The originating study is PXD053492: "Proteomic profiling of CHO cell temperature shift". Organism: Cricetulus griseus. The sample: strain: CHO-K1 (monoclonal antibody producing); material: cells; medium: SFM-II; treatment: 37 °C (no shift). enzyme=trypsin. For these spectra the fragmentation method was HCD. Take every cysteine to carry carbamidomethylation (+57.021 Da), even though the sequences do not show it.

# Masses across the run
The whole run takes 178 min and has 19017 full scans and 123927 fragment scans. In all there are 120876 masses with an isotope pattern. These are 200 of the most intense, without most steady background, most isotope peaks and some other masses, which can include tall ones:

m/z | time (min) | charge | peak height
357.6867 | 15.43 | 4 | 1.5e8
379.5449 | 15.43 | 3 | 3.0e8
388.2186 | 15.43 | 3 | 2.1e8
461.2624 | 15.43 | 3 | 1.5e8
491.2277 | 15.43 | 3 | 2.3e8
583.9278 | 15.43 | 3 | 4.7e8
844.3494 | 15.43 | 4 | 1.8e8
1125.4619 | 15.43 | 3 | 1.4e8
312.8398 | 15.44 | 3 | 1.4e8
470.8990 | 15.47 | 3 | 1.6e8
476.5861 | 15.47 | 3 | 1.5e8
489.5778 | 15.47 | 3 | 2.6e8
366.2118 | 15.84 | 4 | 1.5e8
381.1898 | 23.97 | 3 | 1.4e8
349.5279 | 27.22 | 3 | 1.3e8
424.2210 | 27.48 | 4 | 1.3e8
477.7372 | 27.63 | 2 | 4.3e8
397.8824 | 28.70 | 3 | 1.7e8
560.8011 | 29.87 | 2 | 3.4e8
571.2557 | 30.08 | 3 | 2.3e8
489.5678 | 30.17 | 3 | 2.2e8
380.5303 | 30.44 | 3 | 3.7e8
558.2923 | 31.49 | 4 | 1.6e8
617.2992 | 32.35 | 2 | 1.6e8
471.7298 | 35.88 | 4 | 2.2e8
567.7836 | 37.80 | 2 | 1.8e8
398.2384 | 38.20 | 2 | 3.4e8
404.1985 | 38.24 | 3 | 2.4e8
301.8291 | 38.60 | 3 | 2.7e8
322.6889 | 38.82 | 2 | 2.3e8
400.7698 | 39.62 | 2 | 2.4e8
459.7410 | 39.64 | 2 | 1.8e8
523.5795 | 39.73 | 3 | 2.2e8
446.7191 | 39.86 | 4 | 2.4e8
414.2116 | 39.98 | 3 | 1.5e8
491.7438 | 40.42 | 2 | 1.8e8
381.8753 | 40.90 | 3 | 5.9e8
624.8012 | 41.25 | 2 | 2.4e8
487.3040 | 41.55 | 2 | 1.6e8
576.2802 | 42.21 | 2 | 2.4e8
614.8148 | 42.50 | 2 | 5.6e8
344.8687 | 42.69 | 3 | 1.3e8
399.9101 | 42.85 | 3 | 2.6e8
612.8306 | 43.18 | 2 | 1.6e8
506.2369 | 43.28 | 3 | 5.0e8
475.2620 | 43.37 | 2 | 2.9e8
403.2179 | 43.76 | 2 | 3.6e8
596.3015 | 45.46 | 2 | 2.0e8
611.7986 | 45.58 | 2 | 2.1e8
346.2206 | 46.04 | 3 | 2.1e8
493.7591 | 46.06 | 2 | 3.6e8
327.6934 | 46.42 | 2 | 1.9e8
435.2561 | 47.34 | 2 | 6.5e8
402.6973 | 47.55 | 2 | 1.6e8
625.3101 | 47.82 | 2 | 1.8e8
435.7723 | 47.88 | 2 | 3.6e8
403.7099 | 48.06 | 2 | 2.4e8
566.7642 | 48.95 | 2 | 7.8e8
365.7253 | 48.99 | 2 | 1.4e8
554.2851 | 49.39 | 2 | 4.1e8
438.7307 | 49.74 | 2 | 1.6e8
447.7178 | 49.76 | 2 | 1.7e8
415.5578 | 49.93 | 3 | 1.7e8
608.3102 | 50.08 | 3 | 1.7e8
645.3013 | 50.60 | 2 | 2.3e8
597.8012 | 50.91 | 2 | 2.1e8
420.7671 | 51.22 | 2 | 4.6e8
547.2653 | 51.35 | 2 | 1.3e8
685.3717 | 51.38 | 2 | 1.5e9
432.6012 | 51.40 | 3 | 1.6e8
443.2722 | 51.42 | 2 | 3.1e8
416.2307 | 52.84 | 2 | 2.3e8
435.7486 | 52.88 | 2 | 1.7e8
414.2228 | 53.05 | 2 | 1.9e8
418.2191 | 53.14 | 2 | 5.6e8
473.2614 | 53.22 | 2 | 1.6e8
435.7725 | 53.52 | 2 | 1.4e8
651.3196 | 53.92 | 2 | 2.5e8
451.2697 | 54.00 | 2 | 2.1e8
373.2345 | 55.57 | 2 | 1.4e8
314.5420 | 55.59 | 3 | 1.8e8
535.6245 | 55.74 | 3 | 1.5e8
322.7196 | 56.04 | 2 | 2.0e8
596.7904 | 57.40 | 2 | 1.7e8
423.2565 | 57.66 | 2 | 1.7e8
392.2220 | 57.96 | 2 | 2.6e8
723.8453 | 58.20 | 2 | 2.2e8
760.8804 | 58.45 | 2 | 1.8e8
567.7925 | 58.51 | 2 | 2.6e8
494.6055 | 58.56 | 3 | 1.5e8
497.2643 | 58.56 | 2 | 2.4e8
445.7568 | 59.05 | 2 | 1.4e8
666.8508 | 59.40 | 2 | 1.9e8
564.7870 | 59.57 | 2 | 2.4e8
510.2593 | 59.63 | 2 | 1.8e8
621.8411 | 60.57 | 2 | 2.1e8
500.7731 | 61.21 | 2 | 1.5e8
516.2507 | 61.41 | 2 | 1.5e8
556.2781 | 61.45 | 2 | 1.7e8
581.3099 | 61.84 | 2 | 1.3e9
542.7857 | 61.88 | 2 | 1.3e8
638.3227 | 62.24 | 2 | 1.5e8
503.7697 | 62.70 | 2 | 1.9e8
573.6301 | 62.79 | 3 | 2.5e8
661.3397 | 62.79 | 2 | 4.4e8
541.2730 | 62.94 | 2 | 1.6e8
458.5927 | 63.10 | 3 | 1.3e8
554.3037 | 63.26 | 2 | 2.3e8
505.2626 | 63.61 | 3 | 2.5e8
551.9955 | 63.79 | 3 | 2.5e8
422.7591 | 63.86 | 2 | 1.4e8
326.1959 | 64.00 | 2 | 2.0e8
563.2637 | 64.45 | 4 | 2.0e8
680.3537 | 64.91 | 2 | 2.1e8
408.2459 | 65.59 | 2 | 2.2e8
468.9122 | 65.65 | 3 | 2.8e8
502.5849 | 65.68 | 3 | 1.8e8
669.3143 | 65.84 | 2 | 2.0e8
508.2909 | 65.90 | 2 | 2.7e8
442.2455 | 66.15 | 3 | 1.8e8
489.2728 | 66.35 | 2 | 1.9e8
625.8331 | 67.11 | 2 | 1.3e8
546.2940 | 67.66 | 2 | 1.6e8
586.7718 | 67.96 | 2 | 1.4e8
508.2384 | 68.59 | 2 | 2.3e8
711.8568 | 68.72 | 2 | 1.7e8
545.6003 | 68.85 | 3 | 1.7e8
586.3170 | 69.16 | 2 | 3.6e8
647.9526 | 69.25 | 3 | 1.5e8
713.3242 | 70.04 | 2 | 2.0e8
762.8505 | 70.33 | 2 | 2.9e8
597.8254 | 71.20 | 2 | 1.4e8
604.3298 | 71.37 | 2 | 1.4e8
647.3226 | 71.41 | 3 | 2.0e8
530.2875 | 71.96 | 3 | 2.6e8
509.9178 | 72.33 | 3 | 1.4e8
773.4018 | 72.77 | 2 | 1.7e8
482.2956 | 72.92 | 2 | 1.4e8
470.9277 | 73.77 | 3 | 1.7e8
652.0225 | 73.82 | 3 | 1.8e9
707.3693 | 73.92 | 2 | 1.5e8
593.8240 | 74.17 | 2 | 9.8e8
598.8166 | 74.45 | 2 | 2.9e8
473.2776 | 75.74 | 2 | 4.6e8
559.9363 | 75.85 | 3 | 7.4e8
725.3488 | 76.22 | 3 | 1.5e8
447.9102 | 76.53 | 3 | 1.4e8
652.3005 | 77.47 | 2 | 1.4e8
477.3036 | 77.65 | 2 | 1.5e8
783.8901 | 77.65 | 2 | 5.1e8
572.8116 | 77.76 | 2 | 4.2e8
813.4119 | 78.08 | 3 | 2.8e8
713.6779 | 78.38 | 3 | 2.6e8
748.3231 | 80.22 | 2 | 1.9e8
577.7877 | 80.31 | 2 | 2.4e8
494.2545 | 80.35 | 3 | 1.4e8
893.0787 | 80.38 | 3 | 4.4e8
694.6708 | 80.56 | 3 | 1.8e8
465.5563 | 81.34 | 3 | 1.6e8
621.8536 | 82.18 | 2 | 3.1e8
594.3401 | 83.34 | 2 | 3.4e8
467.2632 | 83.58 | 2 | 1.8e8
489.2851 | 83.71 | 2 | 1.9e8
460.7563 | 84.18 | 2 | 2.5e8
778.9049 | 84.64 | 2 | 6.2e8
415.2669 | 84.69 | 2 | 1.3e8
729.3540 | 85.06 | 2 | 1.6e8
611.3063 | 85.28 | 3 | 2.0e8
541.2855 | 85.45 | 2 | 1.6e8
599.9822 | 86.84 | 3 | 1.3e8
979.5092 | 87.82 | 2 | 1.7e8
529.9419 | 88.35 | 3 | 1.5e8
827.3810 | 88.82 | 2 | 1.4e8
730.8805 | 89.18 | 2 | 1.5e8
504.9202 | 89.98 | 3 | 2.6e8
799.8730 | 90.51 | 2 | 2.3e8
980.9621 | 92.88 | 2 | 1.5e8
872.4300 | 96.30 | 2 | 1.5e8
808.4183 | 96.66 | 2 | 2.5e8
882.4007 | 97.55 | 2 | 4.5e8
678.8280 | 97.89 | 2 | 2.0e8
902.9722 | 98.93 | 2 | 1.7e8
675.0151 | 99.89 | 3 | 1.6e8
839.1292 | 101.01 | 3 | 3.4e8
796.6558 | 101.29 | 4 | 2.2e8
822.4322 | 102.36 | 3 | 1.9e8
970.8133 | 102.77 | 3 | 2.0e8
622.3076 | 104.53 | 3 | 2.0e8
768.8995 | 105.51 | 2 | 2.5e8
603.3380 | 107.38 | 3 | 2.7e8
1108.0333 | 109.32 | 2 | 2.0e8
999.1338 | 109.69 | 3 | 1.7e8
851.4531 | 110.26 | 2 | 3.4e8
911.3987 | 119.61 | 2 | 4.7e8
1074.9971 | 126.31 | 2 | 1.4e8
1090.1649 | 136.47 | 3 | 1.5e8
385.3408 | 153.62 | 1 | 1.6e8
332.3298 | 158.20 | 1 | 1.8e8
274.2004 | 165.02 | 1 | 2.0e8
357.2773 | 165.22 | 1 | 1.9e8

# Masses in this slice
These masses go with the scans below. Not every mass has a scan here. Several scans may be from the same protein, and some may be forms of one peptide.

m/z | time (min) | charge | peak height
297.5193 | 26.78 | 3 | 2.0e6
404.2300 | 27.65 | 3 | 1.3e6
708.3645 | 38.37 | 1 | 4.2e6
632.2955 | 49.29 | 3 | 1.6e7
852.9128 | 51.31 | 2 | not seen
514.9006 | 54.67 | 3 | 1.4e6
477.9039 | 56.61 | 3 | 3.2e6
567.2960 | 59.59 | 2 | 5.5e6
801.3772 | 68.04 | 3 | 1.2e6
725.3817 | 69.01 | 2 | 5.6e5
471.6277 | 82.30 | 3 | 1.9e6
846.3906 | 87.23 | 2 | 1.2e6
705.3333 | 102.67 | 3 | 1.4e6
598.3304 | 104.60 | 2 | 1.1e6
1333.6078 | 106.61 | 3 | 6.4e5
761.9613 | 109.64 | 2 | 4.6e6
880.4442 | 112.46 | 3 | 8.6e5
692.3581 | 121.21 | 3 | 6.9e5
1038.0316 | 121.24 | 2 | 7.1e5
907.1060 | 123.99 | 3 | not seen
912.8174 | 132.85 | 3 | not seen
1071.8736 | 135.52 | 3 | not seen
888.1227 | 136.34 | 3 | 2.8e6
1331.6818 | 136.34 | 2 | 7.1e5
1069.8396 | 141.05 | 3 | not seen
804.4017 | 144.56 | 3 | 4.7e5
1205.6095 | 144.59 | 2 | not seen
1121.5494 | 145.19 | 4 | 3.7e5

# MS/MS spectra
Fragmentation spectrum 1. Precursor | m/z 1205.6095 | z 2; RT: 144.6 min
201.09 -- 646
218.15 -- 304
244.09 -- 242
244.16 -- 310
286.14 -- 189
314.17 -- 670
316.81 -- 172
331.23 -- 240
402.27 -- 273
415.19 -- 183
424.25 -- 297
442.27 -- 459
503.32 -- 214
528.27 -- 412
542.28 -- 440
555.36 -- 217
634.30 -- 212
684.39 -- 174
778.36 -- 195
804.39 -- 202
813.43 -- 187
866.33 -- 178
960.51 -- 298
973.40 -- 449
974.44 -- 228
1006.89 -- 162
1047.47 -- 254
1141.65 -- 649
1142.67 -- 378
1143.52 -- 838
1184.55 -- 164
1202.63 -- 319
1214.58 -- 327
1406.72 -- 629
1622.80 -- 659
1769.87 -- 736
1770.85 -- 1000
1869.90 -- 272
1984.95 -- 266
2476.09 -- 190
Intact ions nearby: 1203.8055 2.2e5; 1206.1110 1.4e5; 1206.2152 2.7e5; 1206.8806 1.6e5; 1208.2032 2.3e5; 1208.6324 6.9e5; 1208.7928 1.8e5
First choice: AELLDVFSEGFELFEELPTPK
Posterior probability: 0.99
From: EEF1A lysine methyltransferase 2 (Eef1akmt2, G3HVD6)
Fragment assignments: [(244.16, "y2"), (442.27, "y4"), (555.36, "y5"), (684.39, "y6"), (813.43, "y7"), (960.51, "y8"), (1202.63, "y10"), (1406.72, "y12"), (1622.80, "y14"), (1769.87, "y15"), (201.09, "b2"), (314.17, "b3"), (542.28, "b5"), (424.25, "y4-18")]

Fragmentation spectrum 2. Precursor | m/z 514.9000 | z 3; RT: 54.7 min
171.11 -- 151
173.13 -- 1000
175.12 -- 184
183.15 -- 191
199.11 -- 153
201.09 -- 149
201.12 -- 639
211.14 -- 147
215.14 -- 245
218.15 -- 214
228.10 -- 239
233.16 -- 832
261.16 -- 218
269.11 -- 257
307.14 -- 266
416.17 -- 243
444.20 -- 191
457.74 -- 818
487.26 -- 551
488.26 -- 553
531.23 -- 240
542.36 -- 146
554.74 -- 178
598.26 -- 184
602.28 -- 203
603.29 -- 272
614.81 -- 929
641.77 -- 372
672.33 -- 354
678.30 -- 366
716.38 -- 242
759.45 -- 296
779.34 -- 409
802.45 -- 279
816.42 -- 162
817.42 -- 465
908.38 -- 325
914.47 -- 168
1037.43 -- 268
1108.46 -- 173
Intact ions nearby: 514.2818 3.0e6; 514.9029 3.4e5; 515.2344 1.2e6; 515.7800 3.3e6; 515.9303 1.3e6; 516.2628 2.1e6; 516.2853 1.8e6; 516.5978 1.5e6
First choice: LFSSAEETFSHCK
Posterior probability: 0.99
From: Protein arginine N-methyltransferase 3 (Prmt3, A0A8C2QFL4)
Fragment assignments: [(307.14, "y2"), (444.20, "y3"), (531.23, "y4"), (678.30, "y5"), (779.34, "y6"), (908.38, "y7"), (1037.43, "y8"), (1108.46, "y9"), (554.74, "y9^2"), (598.26, "y10^2"), (641.77, "y11^2"), (261.16, "b2"), (233.16, "a2")]

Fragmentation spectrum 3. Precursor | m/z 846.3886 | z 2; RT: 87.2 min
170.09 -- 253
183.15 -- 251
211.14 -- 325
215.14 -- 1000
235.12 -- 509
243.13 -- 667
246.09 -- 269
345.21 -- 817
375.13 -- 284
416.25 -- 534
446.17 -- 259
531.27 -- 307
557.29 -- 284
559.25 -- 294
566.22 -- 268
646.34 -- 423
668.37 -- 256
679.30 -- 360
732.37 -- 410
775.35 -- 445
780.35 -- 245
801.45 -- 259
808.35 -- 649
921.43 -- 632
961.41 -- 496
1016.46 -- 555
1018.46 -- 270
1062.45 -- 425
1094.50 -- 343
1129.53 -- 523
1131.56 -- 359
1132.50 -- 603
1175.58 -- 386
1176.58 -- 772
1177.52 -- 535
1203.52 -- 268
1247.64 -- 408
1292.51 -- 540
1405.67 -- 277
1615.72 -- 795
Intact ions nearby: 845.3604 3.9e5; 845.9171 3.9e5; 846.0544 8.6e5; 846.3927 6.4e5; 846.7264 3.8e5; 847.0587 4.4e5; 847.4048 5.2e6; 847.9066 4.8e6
First choice: EAPILQMDQN[Deamidated]GDFGR
Posterior probability: 0.15
Also possible: M[Oxidation]ADLGSERSPSGGGAGAR, 0.10; EAPILQ[Deamidated]MDQNGDFGR, 0.05
From: La-related protein 4 isoform X2 (Larp4, A0A9J7JC52), if the peptide is right
Fragment assignments for the first candidate: no assignments

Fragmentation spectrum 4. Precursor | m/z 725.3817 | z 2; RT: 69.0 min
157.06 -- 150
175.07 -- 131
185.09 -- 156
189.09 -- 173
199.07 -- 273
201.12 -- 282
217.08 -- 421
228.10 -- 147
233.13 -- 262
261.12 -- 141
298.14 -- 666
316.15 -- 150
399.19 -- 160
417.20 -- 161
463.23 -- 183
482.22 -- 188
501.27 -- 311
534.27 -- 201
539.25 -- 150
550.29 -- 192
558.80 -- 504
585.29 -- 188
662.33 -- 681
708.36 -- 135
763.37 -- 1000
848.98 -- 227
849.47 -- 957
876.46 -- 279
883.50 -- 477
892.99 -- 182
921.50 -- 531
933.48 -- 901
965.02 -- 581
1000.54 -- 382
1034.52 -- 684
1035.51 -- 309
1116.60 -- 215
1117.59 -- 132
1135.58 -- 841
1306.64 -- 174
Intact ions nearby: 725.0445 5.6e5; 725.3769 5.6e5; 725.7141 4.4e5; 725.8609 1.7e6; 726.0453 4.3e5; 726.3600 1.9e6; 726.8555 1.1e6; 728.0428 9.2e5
First choice: DTVVTGLTGAANMAK isolated at M+1
Posterior probability: 0.90
From: Perilipin-4 (Plin4, A0A3L7HKZ8)
Fragment assignments: [(463.23, "y4"), (534.27, "y5"), (662.33, "y7"), (763.37, "y8"), (876.46, "y9"), (933.48, "y10"), (1034.52, "y11"), (217.08, "b2"), (316.15, "b3"), (201.12, "y2-17"), (199.07, "b2-18"), (298.14, "b3-18"), (189.09, "a2")]

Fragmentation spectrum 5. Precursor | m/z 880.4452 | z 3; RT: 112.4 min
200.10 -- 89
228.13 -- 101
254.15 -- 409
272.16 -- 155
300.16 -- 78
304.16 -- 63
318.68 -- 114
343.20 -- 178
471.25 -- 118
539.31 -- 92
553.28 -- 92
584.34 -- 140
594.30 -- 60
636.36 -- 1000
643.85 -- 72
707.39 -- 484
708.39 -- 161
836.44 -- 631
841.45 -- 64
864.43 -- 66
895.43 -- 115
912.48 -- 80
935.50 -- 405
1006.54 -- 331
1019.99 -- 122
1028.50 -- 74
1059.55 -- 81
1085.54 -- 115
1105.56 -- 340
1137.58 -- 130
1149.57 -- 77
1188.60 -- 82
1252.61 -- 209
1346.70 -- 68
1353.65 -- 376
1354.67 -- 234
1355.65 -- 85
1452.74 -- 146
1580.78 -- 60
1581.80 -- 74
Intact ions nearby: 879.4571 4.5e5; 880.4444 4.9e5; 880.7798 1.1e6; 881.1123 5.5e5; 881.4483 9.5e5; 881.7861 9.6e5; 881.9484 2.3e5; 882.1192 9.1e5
First choice: ASLAQLQEAFQVTDMAVEAPGGHLR
Posterior probability: 0.99
From: Perilipin-4 (Plin4, A0A3L7HKZ8)
Fragment assignments: [(539.31, "y5"), (636.36, "y6"), (318.68, "y6^2"), (707.39, "y7"), (836.44, "y8"), (935.50, "y9"), (1006.54, "y10"), (1137.58, "y11"), (1252.61, "y12"), (1353.65, "y13"), (1452.74, "y14"), (1580.78, "y15"), (864.43, "y16^2"), (1028.50, "y19^2"), (272.16, "b3"), (343.20, "b4"), (471.25, "b5"), (584.34, "b6"), (841.45, "b8"), (912.48, "b9"), (1059.55, "b10"), (1019.99, "y19-17^2"), (254.15, "b3-18"), (200.10, "internal-AQ"), (228.13, "internal-QV"), (300.16, "internal-AVE"), (1581.80, "y15 iso1")]

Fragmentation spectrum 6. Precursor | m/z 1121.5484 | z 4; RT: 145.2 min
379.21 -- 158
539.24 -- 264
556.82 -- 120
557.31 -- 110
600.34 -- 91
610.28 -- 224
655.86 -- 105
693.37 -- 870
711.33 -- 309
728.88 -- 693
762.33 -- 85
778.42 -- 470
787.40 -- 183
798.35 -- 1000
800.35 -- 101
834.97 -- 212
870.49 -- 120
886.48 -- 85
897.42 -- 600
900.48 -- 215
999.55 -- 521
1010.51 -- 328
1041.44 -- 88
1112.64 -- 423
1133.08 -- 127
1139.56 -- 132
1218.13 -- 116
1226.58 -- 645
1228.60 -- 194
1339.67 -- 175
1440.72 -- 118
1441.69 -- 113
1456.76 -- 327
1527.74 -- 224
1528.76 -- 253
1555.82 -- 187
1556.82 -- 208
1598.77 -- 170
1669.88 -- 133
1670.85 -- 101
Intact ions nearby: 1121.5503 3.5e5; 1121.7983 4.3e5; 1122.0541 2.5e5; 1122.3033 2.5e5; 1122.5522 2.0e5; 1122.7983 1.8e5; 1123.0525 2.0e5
First choice: not identified

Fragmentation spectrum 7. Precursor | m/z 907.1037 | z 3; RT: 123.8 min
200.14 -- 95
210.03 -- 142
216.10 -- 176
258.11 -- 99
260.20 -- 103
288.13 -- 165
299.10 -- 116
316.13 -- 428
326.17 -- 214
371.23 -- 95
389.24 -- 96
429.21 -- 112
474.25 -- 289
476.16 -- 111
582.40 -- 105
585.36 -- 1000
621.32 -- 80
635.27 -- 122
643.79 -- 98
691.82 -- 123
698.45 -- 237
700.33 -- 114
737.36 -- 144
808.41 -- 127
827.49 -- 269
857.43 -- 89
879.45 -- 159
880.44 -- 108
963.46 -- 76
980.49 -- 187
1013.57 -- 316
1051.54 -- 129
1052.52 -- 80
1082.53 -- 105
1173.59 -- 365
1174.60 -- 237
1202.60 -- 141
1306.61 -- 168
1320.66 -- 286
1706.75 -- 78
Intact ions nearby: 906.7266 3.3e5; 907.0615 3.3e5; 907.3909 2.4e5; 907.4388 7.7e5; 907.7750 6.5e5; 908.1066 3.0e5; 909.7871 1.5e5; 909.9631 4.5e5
First choice: WELQDDKEQNLFCWEIPVEIK
Posterior probability: 0.99
From: NPC intracellular cholesterol transporter 2 (Npc2, G3I936)
Fragment assignments: [(260.20, "y2"), (389.24, "y3"), (585.36, "y5"), (698.45, "y6"), (827.49, "y7"), (1013.57, "y8"), (1173.59, "y9"), (1320.66, "y10"), (1202.60, "y19^2"), (316.13, "b2"), (429.21, "b3"), (643.79, "b10^2"), (700.33, "b11^2"), (1706.75, "b13"), (371.23, "y3-18"), (635.27, "b10-17^2"), (691.82, "b11-17^2"), (288.13, "a2"), (258.11, "internal-EQ"), (326.17, "internal-PVE"), (476.16, "internal-CWE")]
Likely co-fragmented peptide: IKNIIPFDQMTIDDLNEVFPETK, 3+, precursor 907.47. Ions: y4 474.25, b5 582.40, y5 621.32, y11 1306.61

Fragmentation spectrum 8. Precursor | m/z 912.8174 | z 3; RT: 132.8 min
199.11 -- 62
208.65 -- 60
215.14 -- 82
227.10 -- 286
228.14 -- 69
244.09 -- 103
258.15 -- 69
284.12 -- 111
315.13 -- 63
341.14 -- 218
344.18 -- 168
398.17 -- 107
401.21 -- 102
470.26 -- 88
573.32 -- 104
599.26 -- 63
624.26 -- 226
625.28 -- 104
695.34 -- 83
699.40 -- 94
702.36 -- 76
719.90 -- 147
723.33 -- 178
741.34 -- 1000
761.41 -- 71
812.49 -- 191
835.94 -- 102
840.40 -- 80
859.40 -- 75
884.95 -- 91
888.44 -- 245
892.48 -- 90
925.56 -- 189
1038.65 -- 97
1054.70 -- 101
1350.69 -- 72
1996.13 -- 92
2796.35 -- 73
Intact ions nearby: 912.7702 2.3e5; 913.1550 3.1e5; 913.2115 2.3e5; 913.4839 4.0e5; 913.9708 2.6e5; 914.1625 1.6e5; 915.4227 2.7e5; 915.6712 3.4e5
First choice: ITKLDQILLN[Deamidated]GNNITMLVPGGEGPEV
Posterior probability: 0.60
Also possible: ITKLDQILLNGNN[Deamidated]ITMLVPGGEGPEV, 0.15; ITKLDQILLNGN[Deamidated]NITMLVPGGEGPEV, 0.10
Too few site-determining ions to place the modification firmly.
From: U6 snRNA-associated Sm-like protein LSm5 (Lsm5, A0A8C2M8J4)
Fragment assignments for the first candidate: [(344.18, "y3"), (401.21, "y4"), (741.34, "y8"), (840.40, "y9"), (215.14, "b2"), (699.40, "b6"), (812.49, "b7"), (925.56, "b8"), (1038.65, "b9"), (719.90, "b13^2"), (892.48, "b16^2"), (1996.13, "b18"), (723.33, "y8-18"), (199.11, "internal-PE-28"), (227.10, "internal-PE"), (228.14, "internal-NI"), (244.09, "internal-DQ"), (284.12, "internal-EGP"), (341.14, "internal-PGGE"), (398.17, "internal-PGGEG")]

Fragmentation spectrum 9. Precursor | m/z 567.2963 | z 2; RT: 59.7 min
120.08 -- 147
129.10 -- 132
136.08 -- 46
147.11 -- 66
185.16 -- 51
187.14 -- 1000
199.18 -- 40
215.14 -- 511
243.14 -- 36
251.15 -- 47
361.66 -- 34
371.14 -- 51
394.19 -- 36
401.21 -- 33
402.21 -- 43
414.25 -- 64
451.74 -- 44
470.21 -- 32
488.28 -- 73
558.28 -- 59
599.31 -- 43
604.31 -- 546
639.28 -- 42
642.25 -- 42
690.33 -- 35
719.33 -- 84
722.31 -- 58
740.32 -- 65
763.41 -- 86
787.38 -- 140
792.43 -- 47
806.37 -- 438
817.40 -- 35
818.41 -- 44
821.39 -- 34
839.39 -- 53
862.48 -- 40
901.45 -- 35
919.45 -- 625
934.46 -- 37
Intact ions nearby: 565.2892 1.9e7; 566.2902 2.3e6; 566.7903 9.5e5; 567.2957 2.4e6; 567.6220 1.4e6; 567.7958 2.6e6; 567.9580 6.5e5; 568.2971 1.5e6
First choice: TLISDPCSIK
Posterior probability: 0.99
From: Protein arginine N-methyltransferase 3 (Prmt3, A0A8C2QFL4)
Fragment assignments: [(147.11, "y1"), (604.31, "y5"), (719.33, "y6"), (806.37, "y7"), (919.45, "y8"), (215.14, "b2"), (129.10, "y1-18"), (901.45, "y8-18"), (187.14, "a2")]
Likely co-fragmented peptide: HEVSGETVVFQGGGLGK, 3+, precursor 567.62. Ions: y6 488.28, b6 639.28, b7 740.32, y8 763.41, b8 839.39, y9 862.48

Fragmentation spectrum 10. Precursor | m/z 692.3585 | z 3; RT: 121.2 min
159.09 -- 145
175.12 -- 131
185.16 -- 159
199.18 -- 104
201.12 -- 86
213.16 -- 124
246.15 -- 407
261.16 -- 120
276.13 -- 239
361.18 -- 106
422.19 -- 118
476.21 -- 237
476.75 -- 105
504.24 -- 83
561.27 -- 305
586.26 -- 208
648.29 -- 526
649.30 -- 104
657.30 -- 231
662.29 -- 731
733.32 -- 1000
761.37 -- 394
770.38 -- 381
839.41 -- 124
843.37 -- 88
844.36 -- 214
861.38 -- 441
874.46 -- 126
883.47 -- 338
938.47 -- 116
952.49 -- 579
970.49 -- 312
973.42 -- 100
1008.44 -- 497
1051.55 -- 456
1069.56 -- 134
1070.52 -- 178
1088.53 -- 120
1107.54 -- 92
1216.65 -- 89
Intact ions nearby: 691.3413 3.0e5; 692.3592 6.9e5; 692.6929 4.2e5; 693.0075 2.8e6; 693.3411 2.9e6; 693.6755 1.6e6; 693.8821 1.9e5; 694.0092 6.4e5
First choice: VLTVDWTDTGLLLSGGADNK
Posterior probability: 0.90
From: Ribosome biogenesis protein WDR12 (Wdr12, G3GYV4)
Fragment assignments: [(261.16, "y2"), (504.24, "y5"), (561.27, "y6"), (648.29, "y7"), (761.37, "y8"), (874.46, "y9"), (213.16, "b2"), (1088.53, "b10"), (1070.52, "b10-18"), (185.16, "a2"), (159.09, "imm W")]
Likely co-fragmented peptide: FSDHVALLSVFQAWDDAR, 3+, precursor 693.00. Ions: y1 175.12, y2 246.15, y3 361.18, y4 476.21, b5 586.26, b6 657.30, y5 662.29, y6 733.32, b7 770.38, y7 861.38, b8 883.47, b9 970.49, y8 1008.44

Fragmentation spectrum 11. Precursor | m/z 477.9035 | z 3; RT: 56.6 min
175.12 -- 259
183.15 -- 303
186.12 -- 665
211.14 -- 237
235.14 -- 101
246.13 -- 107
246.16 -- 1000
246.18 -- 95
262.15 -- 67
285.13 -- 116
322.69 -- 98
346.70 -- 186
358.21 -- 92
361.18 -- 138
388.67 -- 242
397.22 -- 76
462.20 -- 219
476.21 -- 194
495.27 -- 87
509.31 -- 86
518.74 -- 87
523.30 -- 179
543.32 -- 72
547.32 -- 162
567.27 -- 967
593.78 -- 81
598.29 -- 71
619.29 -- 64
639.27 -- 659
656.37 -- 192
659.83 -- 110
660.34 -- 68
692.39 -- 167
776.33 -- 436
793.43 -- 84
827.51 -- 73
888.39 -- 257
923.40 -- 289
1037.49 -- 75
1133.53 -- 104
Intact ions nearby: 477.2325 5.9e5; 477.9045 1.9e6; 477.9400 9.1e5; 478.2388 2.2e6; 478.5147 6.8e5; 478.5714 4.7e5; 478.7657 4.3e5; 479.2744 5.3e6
First choice: [Acetyl]-AGKPLFHYDDAR
Posterior probability: 0.99
From: glutathione transferase (LOC100753770, A0A8C2QM53)
Fragment assignments: [(175.12, "y1"), (246.16, "y2"), (361.18, "y3"), (476.21, "y4"), (639.27, "y5"), (776.33, "y6"), (388.67, "y6^2"), (923.40, "y7"), (462.20, "y7^2"), (518.74, "y8^2"), (1133.53, "y9"), (567.27, "y9^2"), (659.83, "y11^2"), (509.31, "b5"), (656.37, "b6"), (793.43, "b7"), (397.22, "b7^2"), (593.78, "b10^2"), (183.15, "internal-PL-28"), (186.12, "internal-GK"), (211.14, "internal-PL"), (285.13, "internal-FH"), (358.21, "internal-PLF"), (495.27, "internal-PLFH")]

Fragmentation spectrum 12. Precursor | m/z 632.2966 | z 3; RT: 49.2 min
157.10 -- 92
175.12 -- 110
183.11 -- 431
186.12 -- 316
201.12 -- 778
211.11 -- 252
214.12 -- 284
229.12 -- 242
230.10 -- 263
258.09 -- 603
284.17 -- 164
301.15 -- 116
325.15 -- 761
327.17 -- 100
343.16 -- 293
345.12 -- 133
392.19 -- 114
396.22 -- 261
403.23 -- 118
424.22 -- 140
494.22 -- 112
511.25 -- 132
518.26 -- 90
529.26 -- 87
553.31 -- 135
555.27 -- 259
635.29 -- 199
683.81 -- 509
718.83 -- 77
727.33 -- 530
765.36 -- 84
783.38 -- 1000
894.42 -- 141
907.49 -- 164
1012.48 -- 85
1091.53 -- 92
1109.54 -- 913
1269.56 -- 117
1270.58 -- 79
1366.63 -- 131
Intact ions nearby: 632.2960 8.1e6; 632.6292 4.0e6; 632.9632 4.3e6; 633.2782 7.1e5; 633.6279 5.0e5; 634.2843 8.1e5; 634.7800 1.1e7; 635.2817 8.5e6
First choice: EVNVSPCPTQPCELHK
Posterior probability: 0.99
From: NPC intracellular cholesterol transporter 2 (Npc2, G3I936)
Fragment assignments: [(284.17, "y2"), (783.38, "y6"), (392.19, "y6^2"), (1012.48, "y8"), (1109.54, "y9"), (555.27, "y9^2"), (1269.56, "y10"), (635.29, "y10^2"), (1366.63, "y11"), (683.81, "y11^2"), (727.33, "y12^2"), (229.12, "b2"), (343.16, "b3"), (529.26, "b5"), (765.36, "y6-18"), (894.42, "y7-17"), (1091.53, "y9-18"), (211.11, "b2-18"), (325.15, "b3-18"), (424.22, "b4-18"), (511.25, "b5-18"), (201.12, "a2"), (186.12, "internal-VN-28"), (214.12, "internal-VN"), (230.10, "internal-PC-28"), (258.09, "internal-PC"), (301.15, "internal-NVS"), (327.17, "internal-PTQ"), (345.12, "internal-SPC")]

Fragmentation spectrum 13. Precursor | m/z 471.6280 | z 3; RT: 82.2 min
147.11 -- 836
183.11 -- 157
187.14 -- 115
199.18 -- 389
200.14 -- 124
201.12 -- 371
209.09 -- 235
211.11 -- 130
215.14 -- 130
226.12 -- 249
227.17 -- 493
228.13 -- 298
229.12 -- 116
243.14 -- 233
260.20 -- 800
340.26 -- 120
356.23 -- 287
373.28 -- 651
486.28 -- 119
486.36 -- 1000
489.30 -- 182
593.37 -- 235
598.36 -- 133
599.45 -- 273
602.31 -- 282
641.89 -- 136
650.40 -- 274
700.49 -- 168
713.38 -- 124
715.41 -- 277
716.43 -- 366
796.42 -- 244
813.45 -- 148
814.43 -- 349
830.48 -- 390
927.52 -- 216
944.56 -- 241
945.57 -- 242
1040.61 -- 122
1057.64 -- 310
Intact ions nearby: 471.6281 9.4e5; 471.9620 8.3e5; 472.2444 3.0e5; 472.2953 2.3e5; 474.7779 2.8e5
First choice: LNKLEDTIILIK
Posterior probability: 0.99
From: Protein arginine N-methyltransferase 3 (Prmt3, A0A8C2QFL4)
Fragment assignments: [(147.11, "y1"), (260.20, "y2"), (373.28, "y3"), (187.14, "y3^2"), (486.36, "y4"), (599.45, "y5"), (700.49, "y6"), (944.56, "y8"), (1057.64, "y9"), (593.37, "y10^2"), (650.40, "y11^2"), (228.13, "b2"), (356.23, "b3"), (598.36, "b5"), (713.38, "b6"), (814.43, "b7"), (927.52, "b8"), (1040.61, "b9"), (641.89, "y11-17^2"), (211.11, "b2-17"), (796.42, "b7-18"), (200.14, "a2"), (199.18, "internal-II-28"), (215.14, "internal-TI"), (227.17, "internal-II"), (243.14, "internal-NK"), (340.26, "internal-IIL"), (945.57, "y8 iso1")]

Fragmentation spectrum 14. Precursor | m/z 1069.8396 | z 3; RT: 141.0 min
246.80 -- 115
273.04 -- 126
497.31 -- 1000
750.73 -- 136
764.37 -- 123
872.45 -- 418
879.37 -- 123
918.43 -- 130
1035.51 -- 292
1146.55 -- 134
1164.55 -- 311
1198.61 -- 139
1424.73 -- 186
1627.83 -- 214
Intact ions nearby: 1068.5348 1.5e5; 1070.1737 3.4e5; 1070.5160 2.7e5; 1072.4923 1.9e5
First choice: ALIDMYSEGLADLNEM[Oxidation]FIEYPYDPPGVK isolated at M+1
Posterior probability: 0.30
Also possible: ALIDM[Oxidation]YSEGLADLNEMFIEYPYDPPGVK isolated at M+1, 0.30
Too few site-determining ions to place the modification firmly.
From: glutathione transferase (LOC100753770, A0A8C2QM53), if the peptide is right
Fragment assignments for the first candidate: [(497.31, "y5"), (872.45, "y8"), (1035.51, "y9"), (1164.55, "b11"), (1146.55, "b11-18")]

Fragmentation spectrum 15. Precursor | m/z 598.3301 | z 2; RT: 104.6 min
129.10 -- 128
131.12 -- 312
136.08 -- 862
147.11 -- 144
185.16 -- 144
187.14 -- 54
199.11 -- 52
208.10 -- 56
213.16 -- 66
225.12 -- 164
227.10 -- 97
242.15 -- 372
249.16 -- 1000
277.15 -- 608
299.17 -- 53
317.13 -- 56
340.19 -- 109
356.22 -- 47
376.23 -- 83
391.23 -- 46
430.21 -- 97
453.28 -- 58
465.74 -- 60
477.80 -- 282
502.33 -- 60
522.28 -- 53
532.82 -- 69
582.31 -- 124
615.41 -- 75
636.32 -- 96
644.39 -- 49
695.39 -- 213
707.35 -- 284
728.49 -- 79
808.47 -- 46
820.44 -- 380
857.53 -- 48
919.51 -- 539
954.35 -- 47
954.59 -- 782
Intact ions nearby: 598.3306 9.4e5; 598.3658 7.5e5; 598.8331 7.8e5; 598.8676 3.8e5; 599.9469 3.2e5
First choice: YLVLANMLMK
Posterior probability: 0.99
From: COP9 signalosome complex subunit 2 (H671_6g15681, A0A061HZ28)
Fragment assignments: [(147.11, "y1"), (391.23, "y3"), (522.28, "y4"), (636.32, "y5"), (707.35, "y6"), (820.44, "y7"), (919.51, "y8"), (277.15, "b2"), (376.23, "b3"), (129.10, "y1-18"), (249.16, "a2"), (185.16, "internal-LV-28"), (213.16, "internal-LV"), (299.17, "internal-LAN"), (317.13, "internal-ANM"), (430.21, "internal-LANM"), (136.08, "imm Y")]
Likely co-fragmented peptide: IQPEILELIK, 2+, precursor 598.37. Ions: b2 242.15, y4 502.33, y6 728.49, y7 857.53, y8 954.59

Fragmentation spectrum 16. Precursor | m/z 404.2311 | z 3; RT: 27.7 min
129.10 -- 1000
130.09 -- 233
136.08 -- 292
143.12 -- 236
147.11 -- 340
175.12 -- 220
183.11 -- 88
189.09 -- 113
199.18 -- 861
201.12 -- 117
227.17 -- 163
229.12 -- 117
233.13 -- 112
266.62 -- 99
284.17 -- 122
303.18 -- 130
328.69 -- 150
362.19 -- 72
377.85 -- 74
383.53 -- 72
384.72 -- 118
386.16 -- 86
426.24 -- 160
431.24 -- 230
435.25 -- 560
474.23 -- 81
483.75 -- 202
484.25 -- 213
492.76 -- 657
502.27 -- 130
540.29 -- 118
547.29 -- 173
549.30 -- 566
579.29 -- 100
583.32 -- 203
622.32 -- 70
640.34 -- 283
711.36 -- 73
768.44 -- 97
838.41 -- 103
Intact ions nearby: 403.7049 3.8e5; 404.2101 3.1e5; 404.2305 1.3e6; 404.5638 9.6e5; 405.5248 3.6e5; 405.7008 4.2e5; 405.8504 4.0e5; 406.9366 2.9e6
First choice: LLDTKNELHK
Posterior probability: 0.99
From: Ribosome biogenesis protein WDR12 (Wdr12, G3GYV4)
Fragment assignments: [(147.11, "y1"), (284.17, "y2"), (640.34, "y5"), (768.44, "y6"), (384.72, "y6^2"), (435.25, "y7^2"), (492.76, "y8^2"), (549.30, "y9^2"), (227.17, "b2"), (129.10, "y1-18"), (130.09, "y1-17"), (426.24, "y7-18^2"), (483.75, "y8-18^2"), (540.29, "y9-18^2"), (199.18, "a2"), (201.12, "internal-LD-28"), (229.12, "internal-LD"), (484.25, "y8-18^2 iso1")]
Likely co-fragmented peptide: DAKPLGEAGAAGR, 3+, precursor 404.88. Ions: y1 175.12, y3 303.18, y5 431.24, y6 502.27, b7 711.36

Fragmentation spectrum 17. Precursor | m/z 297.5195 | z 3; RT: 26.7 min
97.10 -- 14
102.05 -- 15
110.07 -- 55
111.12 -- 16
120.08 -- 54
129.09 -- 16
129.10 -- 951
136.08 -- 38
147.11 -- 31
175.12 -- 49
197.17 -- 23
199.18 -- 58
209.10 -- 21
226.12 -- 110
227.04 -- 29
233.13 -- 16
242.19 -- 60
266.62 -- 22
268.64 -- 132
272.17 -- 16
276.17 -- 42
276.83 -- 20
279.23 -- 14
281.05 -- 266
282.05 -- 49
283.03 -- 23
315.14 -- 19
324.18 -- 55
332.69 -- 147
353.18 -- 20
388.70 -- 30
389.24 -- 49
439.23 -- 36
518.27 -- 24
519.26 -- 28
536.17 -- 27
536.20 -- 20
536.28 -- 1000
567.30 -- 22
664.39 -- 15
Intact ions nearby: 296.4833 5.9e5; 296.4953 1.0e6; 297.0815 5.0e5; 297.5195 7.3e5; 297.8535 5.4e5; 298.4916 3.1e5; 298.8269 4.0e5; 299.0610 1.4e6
First choice: LIKPYTR
Posterior probability: 0.99
From: COP9 signalosome complex subunit 2 (H671_6g15681, A0A061HZ28)
Fragment assignments: [(175.12, "y1"), (276.17, "y2"), (439.23, "y3"), (536.28, "y4"), (268.64, "y4^2"), (664.39, "y5"), (332.69, "y5^2"), (389.24, "y6^2"), (518.27, "y4-18"), (519.26, "y4-17"), (324.18, "y5-17^2"), (199.18, "a2"), (242.19, "internal-IK"), (136.08, "imm Y")]

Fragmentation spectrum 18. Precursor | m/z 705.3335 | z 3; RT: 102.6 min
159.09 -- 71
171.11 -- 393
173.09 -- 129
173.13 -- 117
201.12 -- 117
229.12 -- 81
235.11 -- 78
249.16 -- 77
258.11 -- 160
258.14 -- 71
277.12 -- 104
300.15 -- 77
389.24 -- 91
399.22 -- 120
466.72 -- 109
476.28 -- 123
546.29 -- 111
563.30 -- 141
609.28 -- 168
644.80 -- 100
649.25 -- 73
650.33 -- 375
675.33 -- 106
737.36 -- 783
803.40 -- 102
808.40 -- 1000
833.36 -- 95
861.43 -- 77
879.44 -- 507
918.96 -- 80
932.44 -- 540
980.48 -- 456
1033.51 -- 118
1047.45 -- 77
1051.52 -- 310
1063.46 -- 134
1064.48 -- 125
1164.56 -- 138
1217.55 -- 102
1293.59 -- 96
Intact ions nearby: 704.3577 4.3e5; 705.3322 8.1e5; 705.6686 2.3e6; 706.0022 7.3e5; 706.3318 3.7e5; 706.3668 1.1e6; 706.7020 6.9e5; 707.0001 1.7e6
First choice: none found

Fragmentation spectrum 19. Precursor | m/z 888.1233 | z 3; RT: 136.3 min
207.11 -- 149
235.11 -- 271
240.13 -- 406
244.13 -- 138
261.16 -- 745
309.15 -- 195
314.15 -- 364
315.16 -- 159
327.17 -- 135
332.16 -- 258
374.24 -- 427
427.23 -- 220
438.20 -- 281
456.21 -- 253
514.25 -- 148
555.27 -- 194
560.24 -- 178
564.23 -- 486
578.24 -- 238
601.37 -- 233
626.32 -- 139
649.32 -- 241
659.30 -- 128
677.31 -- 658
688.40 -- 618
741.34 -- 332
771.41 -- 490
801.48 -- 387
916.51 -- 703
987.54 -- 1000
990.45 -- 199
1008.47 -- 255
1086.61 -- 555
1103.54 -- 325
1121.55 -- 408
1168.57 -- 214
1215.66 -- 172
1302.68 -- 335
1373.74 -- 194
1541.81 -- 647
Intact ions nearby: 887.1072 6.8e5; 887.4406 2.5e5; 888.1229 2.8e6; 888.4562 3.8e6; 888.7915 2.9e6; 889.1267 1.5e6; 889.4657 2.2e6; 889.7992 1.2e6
First choice: YAIDDVPFSIPAASEVADLSNIINK
Posterior probability: 0.99
From: Ribosome biogenesis protein WDR12 (Wdr12, G3GYV4)
Fragment assignments: [(261.16, "y2"), (374.24, "y3"), (601.37, "y5"), (688.40, "y6"), (801.48, "y7"), (916.51, "y8"), (987.54, "y9"), (1086.61, "y10"), (1215.66, "y11"), (1302.68, "y12"), (1373.74, "y13"), (1541.81, "y15"), (771.41, "y15^2"), (235.11, "b2"), (578.24, "b5"), (677.31, "b6"), (1008.47, "b9"), (1121.55, "b10"), (244.13, "y2-17"), (560.24, "b5-18"), (659.30, "b6-18"), (990.45, "b9-18"), (1103.54, "b10-18"), (207.11, "a2"), (649.32, "a6"), (240.13, "internal-PAA"), (314.15, "internal-PFS-18"), (315.16, "internal-LSN"), (327.17, "internal-PAAS"), (332.16, "internal-PFS"), (456.21, "internal-PAASE")]

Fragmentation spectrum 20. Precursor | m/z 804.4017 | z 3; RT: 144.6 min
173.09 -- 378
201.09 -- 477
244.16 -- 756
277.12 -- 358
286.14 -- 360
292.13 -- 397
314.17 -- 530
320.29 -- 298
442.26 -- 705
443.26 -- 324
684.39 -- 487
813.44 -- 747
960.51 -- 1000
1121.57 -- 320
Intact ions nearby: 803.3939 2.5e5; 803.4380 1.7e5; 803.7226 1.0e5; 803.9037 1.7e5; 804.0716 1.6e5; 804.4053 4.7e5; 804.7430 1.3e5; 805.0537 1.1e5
First choice: AELLDVFSEGFELFEELPTPK isolated at M+1
Posterior probability: 0.90
From: EEF1A lysine methyltransferase 2 (Eef1akmt2, G3HVD6)
Fragment assignments: [(244.16, "y2"), (442.26, "y4"), (684.39, "y6"), (813.44, "y7"), (960.51, "y8"), (201.09, "b2"), (314.17, "b3"), (173.09, "a2"), (277.12, "internal-FE")]

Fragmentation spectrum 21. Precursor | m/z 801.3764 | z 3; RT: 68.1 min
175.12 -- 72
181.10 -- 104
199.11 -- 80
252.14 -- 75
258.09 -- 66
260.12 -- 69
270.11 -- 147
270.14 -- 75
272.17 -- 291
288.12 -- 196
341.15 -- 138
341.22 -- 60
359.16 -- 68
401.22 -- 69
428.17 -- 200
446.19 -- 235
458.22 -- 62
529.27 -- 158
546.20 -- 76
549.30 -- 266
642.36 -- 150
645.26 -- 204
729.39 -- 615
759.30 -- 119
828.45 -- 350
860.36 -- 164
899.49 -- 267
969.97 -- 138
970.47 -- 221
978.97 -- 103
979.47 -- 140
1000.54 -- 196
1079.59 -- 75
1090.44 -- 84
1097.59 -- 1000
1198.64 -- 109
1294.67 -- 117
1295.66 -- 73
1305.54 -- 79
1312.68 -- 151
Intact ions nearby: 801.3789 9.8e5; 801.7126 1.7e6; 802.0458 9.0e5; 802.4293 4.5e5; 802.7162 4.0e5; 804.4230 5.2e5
First choice: ADTASPCSSNVNTPTAVSLQEPR
Posterior probability: 0.99
From: La-related protein 4 isoform X2 (Larp4, A0A9J7JC52)
Fragment assignments: [(175.12, "y1"), (272.17, "y2"), (401.22, "y3"), (529.27, "y4"), (642.36, "y5"), (729.39, "y6"), (828.45, "y7"), (899.49, "y8"), (1000.54, "y9"), (1097.59, "y10"), (549.30, "y10^2"), (1198.64, "y11"), (1312.68, "y12"), (978.97, "y18^2"), (288.12, "b3"), (359.16, "b4"), (446.19, "b5"), (1090.44, "b11"), (1305.54, "b13"), (1079.59, "y10-18"), (1294.67, "y12-18"), (1295.66, "y12-17"), (969.97, "y18-18^2"), (970.47, "y18-17^2"), (270.11, "b3-18"), (341.15, "b4-18"), (428.17, "b5-18"), (260.12, "a3"), (181.10, "internal-TP-18"), (199.11, "internal-TP"), (252.14, "internal-PTA-18"), (258.09, "internal-PC"), (270.14, "internal-PTA"), (458.22, "internal-SLQE"), (546.20, "internal-PCSSN"), (645.26, "internal-PCSSNV"), (979.47, "y18^2 iso1")]

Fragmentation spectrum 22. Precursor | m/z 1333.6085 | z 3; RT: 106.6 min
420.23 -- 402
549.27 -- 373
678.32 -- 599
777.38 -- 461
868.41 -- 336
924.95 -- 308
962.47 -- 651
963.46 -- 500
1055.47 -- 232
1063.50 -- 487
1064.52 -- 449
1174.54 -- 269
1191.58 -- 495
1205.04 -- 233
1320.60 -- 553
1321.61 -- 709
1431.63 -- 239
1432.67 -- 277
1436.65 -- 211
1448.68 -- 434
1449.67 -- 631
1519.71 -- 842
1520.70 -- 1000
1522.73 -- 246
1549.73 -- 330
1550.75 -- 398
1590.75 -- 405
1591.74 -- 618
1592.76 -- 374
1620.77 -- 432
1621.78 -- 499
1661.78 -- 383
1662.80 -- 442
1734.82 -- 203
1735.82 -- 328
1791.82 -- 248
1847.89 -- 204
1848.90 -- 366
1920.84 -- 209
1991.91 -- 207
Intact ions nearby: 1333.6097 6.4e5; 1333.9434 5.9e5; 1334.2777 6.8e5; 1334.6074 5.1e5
First choice: LDPQLQLHCSDEIAN[Deamidated]LCAEEAAAQEQTGQVEECLK
Posterior probability: 0.70
Also possible: LDPQLQLHCSDEIANLCAEEAAAQEQTGQVEECLK isolated at M+1, 0.15
Either deamidation, or the instrument picked a heavier isotope.
From: Golgi apparatus protein 1 (GLG1, Q9Z1E9)
Fragment assignments for the first candidate: [(420.23, "y3"), (549.27, "y4"), (678.32, "y5"), (777.38, "y6"), (962.47, "y8"), (1063.50, "y9"), (1191.58, "y10"), (1320.60, "y11"), (1448.68, "y12"), (1519.71, "y13"), (1590.75, "y14"), (1661.78, "y15"), (1436.65, "b12"), (1549.73, "b13"), (1620.77, "b14"), (1735.82, "b15"), (868.41, "b15^2"), (1848.90, "b16"), (924.95, "b16^2"), (1205.04, "b21^2"), (1431.63, "y12-17"), (1991.91, "b17-17"), (1321.61, "y11 iso1"), (1520.70, "y13 iso1"), (1550.75, "b13 iso1"), (1591.74, "y14 iso1"), (1621.78, "b14 iso1")]

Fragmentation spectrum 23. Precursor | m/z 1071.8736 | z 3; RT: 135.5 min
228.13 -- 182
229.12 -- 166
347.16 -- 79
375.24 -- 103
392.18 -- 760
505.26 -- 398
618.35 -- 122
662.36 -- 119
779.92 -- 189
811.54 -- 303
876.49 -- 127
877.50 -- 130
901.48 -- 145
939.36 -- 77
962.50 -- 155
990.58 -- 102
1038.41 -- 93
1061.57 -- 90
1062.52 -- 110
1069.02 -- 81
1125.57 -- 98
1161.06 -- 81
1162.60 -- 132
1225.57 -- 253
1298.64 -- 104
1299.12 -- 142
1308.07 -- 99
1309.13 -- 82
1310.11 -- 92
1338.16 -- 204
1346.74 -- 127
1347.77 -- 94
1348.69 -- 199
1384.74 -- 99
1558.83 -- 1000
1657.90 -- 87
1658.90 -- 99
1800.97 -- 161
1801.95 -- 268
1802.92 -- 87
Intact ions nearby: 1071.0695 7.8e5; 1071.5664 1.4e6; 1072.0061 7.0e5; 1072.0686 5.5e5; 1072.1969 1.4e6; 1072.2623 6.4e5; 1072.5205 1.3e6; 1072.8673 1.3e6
First choice: DLYLISQMDSDQFVPIWTVANMEEIKK
Posterior probability: 0.90
From: La-related protein 4 isoform X2 (Larp4, A0A9J7JC52)
Fragment assignments: [(962.50, "y8"), (1061.57, "y9"), (1162.60, "y10"), (1348.69, "y11"), (1558.83, "y13"), (779.92, "y13^2"), (1657.90, "y14"), (1125.57, "y19^2"), (229.12, "b2"), (392.18, "b3"), (505.26, "b4"), (618.35, "b5"), (1658.90, "y14 iso1")]

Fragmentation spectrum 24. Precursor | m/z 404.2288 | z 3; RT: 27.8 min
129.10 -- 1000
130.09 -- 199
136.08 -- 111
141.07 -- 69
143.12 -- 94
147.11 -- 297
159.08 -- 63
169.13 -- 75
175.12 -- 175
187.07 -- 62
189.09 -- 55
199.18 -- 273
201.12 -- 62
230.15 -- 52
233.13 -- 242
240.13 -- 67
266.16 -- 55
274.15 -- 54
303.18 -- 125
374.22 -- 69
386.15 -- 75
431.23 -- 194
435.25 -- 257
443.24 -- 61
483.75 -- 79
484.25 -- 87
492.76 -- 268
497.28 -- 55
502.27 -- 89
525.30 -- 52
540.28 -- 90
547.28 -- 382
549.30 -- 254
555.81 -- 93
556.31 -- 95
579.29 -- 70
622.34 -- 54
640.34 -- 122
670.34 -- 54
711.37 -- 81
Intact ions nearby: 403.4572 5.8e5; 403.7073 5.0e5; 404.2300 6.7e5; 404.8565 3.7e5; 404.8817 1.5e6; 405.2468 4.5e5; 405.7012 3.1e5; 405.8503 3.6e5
The same precursor as scan 16 and at about the same time. Shared peaks include scan 16's y1, y5, y7^2, y8^2 and y9^2.
First choice: LLDTKNELHK
Posterior probability: 0.99
From: Ribosome biogenesis protein WDR12 (Wdr12, G3GYV4)
Fragment assignments: [(147.11, "y1"), (640.34, "y5"), (435.25, "y7^2"), (492.76, "y8^2"), (549.30, "y9^2"), (129.10, "y1-18"), (130.09, "y1-17"), (266.16, "y2-18"), (622.34, "y5-18"), (483.75, "y8-18^2"), (484.25, "y8-17^2"), (199.18, "a2")]
Likely co-fragmented peptide: DAKPLGEAGAAGR, 3+, precursor 404.88. Ions: y1 175.12, b2 187.07, y3 303.18, y5 431.23, y6 502.27, b5 525.30, b7 711.37

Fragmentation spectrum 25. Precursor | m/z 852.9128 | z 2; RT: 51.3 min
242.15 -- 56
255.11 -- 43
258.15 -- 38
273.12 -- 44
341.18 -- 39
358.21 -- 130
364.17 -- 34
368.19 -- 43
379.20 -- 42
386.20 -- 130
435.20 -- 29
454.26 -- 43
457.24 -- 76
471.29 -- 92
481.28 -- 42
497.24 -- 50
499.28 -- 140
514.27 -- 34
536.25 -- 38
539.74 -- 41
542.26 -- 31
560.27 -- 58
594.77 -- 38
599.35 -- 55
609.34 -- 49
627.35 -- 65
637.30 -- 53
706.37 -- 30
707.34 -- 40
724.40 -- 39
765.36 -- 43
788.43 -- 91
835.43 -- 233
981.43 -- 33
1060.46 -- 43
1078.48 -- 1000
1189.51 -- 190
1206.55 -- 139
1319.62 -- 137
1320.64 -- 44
First choice: GASGLLQPSEQTTAGCK
Posterior probability: 0.99
From: Perilipin-4 (Plin4, A0A3L7HKZ8)
Fragment assignments: [(364.17, "y3"), (435.20, "y4"), (536.25, "y5"), (637.30, "y6"), (765.36, "y7"), (981.43, "y9"), (1078.48, "y10"), (539.74, "y10^2"), (1206.55, "y11"), (1319.62, "y12"), (273.12, "b4"), (386.20, "b5"), (499.28, "b6"), (627.35, "b7"), (724.40, "b8"), (1060.46, "y10-18"), (1189.51, "y11-17"), (594.77, "y11-18^2"), (255.11, "b4-18"), (368.19, "b5-18"), (481.28, "b6-18"), (609.34, "b7-18"), (358.21, "a5"), (471.29, "a6"), (599.35, "a7"), (242.15, "internal-LQ"), (258.15, "internal-SGL")]

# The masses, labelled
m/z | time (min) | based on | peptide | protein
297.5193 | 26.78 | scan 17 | LIKPYTR | COP9 signalosome complex subunit 2 (A0A061HZ28)
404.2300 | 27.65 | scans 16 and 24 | LLDTKNELHK | Wdr12
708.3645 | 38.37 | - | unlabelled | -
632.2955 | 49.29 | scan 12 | EVNVSPCPTQPCELHK | Npc2
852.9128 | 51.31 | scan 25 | GASGLLQPSEQTTAGCK | Plin4
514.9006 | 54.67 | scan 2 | LFSSAEETFSHCK | Prmt3
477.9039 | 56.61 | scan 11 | [Acetyl]-AGKPLFHYDDAR | glutathione transferase (A0A8C2QM53)
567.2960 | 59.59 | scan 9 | TLISDPCSIK | Prmt3
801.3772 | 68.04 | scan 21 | ADTASPCSSNVNTPTAVSLQEPR | Larp4
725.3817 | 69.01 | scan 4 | DTVVTGLTGAANMAK isolated at M+1 | Plin4
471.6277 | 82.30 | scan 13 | LNKLEDTIILIK | Prmt3
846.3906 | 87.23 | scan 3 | EAPILQMDQN[Deamidated]GDFGR (only a guess) | Larp4, if the peptide is right
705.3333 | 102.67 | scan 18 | unlabelled | -
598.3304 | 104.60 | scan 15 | YLVLANMLMK | COP9 signalosome complex subunit 2 (A0A061HZ28)
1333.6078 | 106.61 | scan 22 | LDPQLQLHCSDEIAN[Deamidated]LCAEEAAAQEQTGQVEECLK (uncertain) | GLG1
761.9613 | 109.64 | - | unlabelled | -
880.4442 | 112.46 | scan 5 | ASLAQLQEAFQVTDMAVEAPGGHLR | Plin4
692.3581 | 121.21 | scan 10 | VLTVDWTDTGLLLSGGADNK | Wdr12
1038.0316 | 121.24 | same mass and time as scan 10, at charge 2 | VLTVDWTDTGLLLSGGADNK | Wdr12
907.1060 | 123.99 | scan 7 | WELQDDKEQNLFCWEIPVEIK | Npc2
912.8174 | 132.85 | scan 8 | ITKLDQILLN[Deamidated]GNNITMLVPGGEGPEV (site uncertain) | Lsm5
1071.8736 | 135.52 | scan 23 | DLYLISQMDSDQFVPIWTVANMEEIKK | Larp4
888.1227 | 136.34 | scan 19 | YAIDDVPFSIPAASEVADLSNIINK | Wdr12
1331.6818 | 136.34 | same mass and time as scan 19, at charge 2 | YAIDDVPFSIPAASEVADLSNIINK | Wdr12
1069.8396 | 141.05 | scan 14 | ALIDMYSEGLADLNEM[Oxidation]FIEYPYDPPGVK isolated at M+1 (only a guess) | glutathione transferase (A0A8C2QM53), if the peptide is right
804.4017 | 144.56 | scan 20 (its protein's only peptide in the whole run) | AELLDVFSEGFELFEELPTPK isolated at M+1 | Eef1akmt2 (rests on one peptide)
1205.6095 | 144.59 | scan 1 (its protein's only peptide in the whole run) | AELLDVFSEGFELFEELPTPK | Eef1akmt2 (rests on one peptide)
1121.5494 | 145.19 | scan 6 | unlabelled | -

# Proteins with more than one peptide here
- Scans 2, 9 and 13: 3 peptides of Protein arginine N-methyltransferase 3 (Prmt3, A0A8C2QFL4). These scans cover residues 52-64, 294-305 and 406-415 of its 526 residues.
- Scans 4, 5 and 25: 3 peptides of Perilipin-4 (Plin4, A0A3L7HKZ8). These scans cover residues 72-88, 628-642 and 1269-1293 of its 1416 residues.
- Scans 7 and 12: 2 peptides of NPC intracellular cholesterol transporter 2 (Npc2, G3I936). These scans cover residues 36-51 and 128-148 of its 149 residues.
- Scans 10, 16, 19 and 24: 3 peptides of Ribosome biogenesis protein WDR12 (Wdr12, G3GYV4). These scans cover residues 15-49 and 389-408 of its 423 residues.
- Scans 15 and 17: 2 peptides of COP9 signalosome complex subunit 2 (H671_6g15681, A0A061HZ28). These scans cover residues 290-299 and 373-379 of its 454 residues.
- Scans 21 and 23: 2 peptides of La-related protein 4 isoform X2 (Larp4, A0A9J7JC52). These scans cover residues 136-162 and 591-613 of its 722 residues. Scan 3 may belong here too.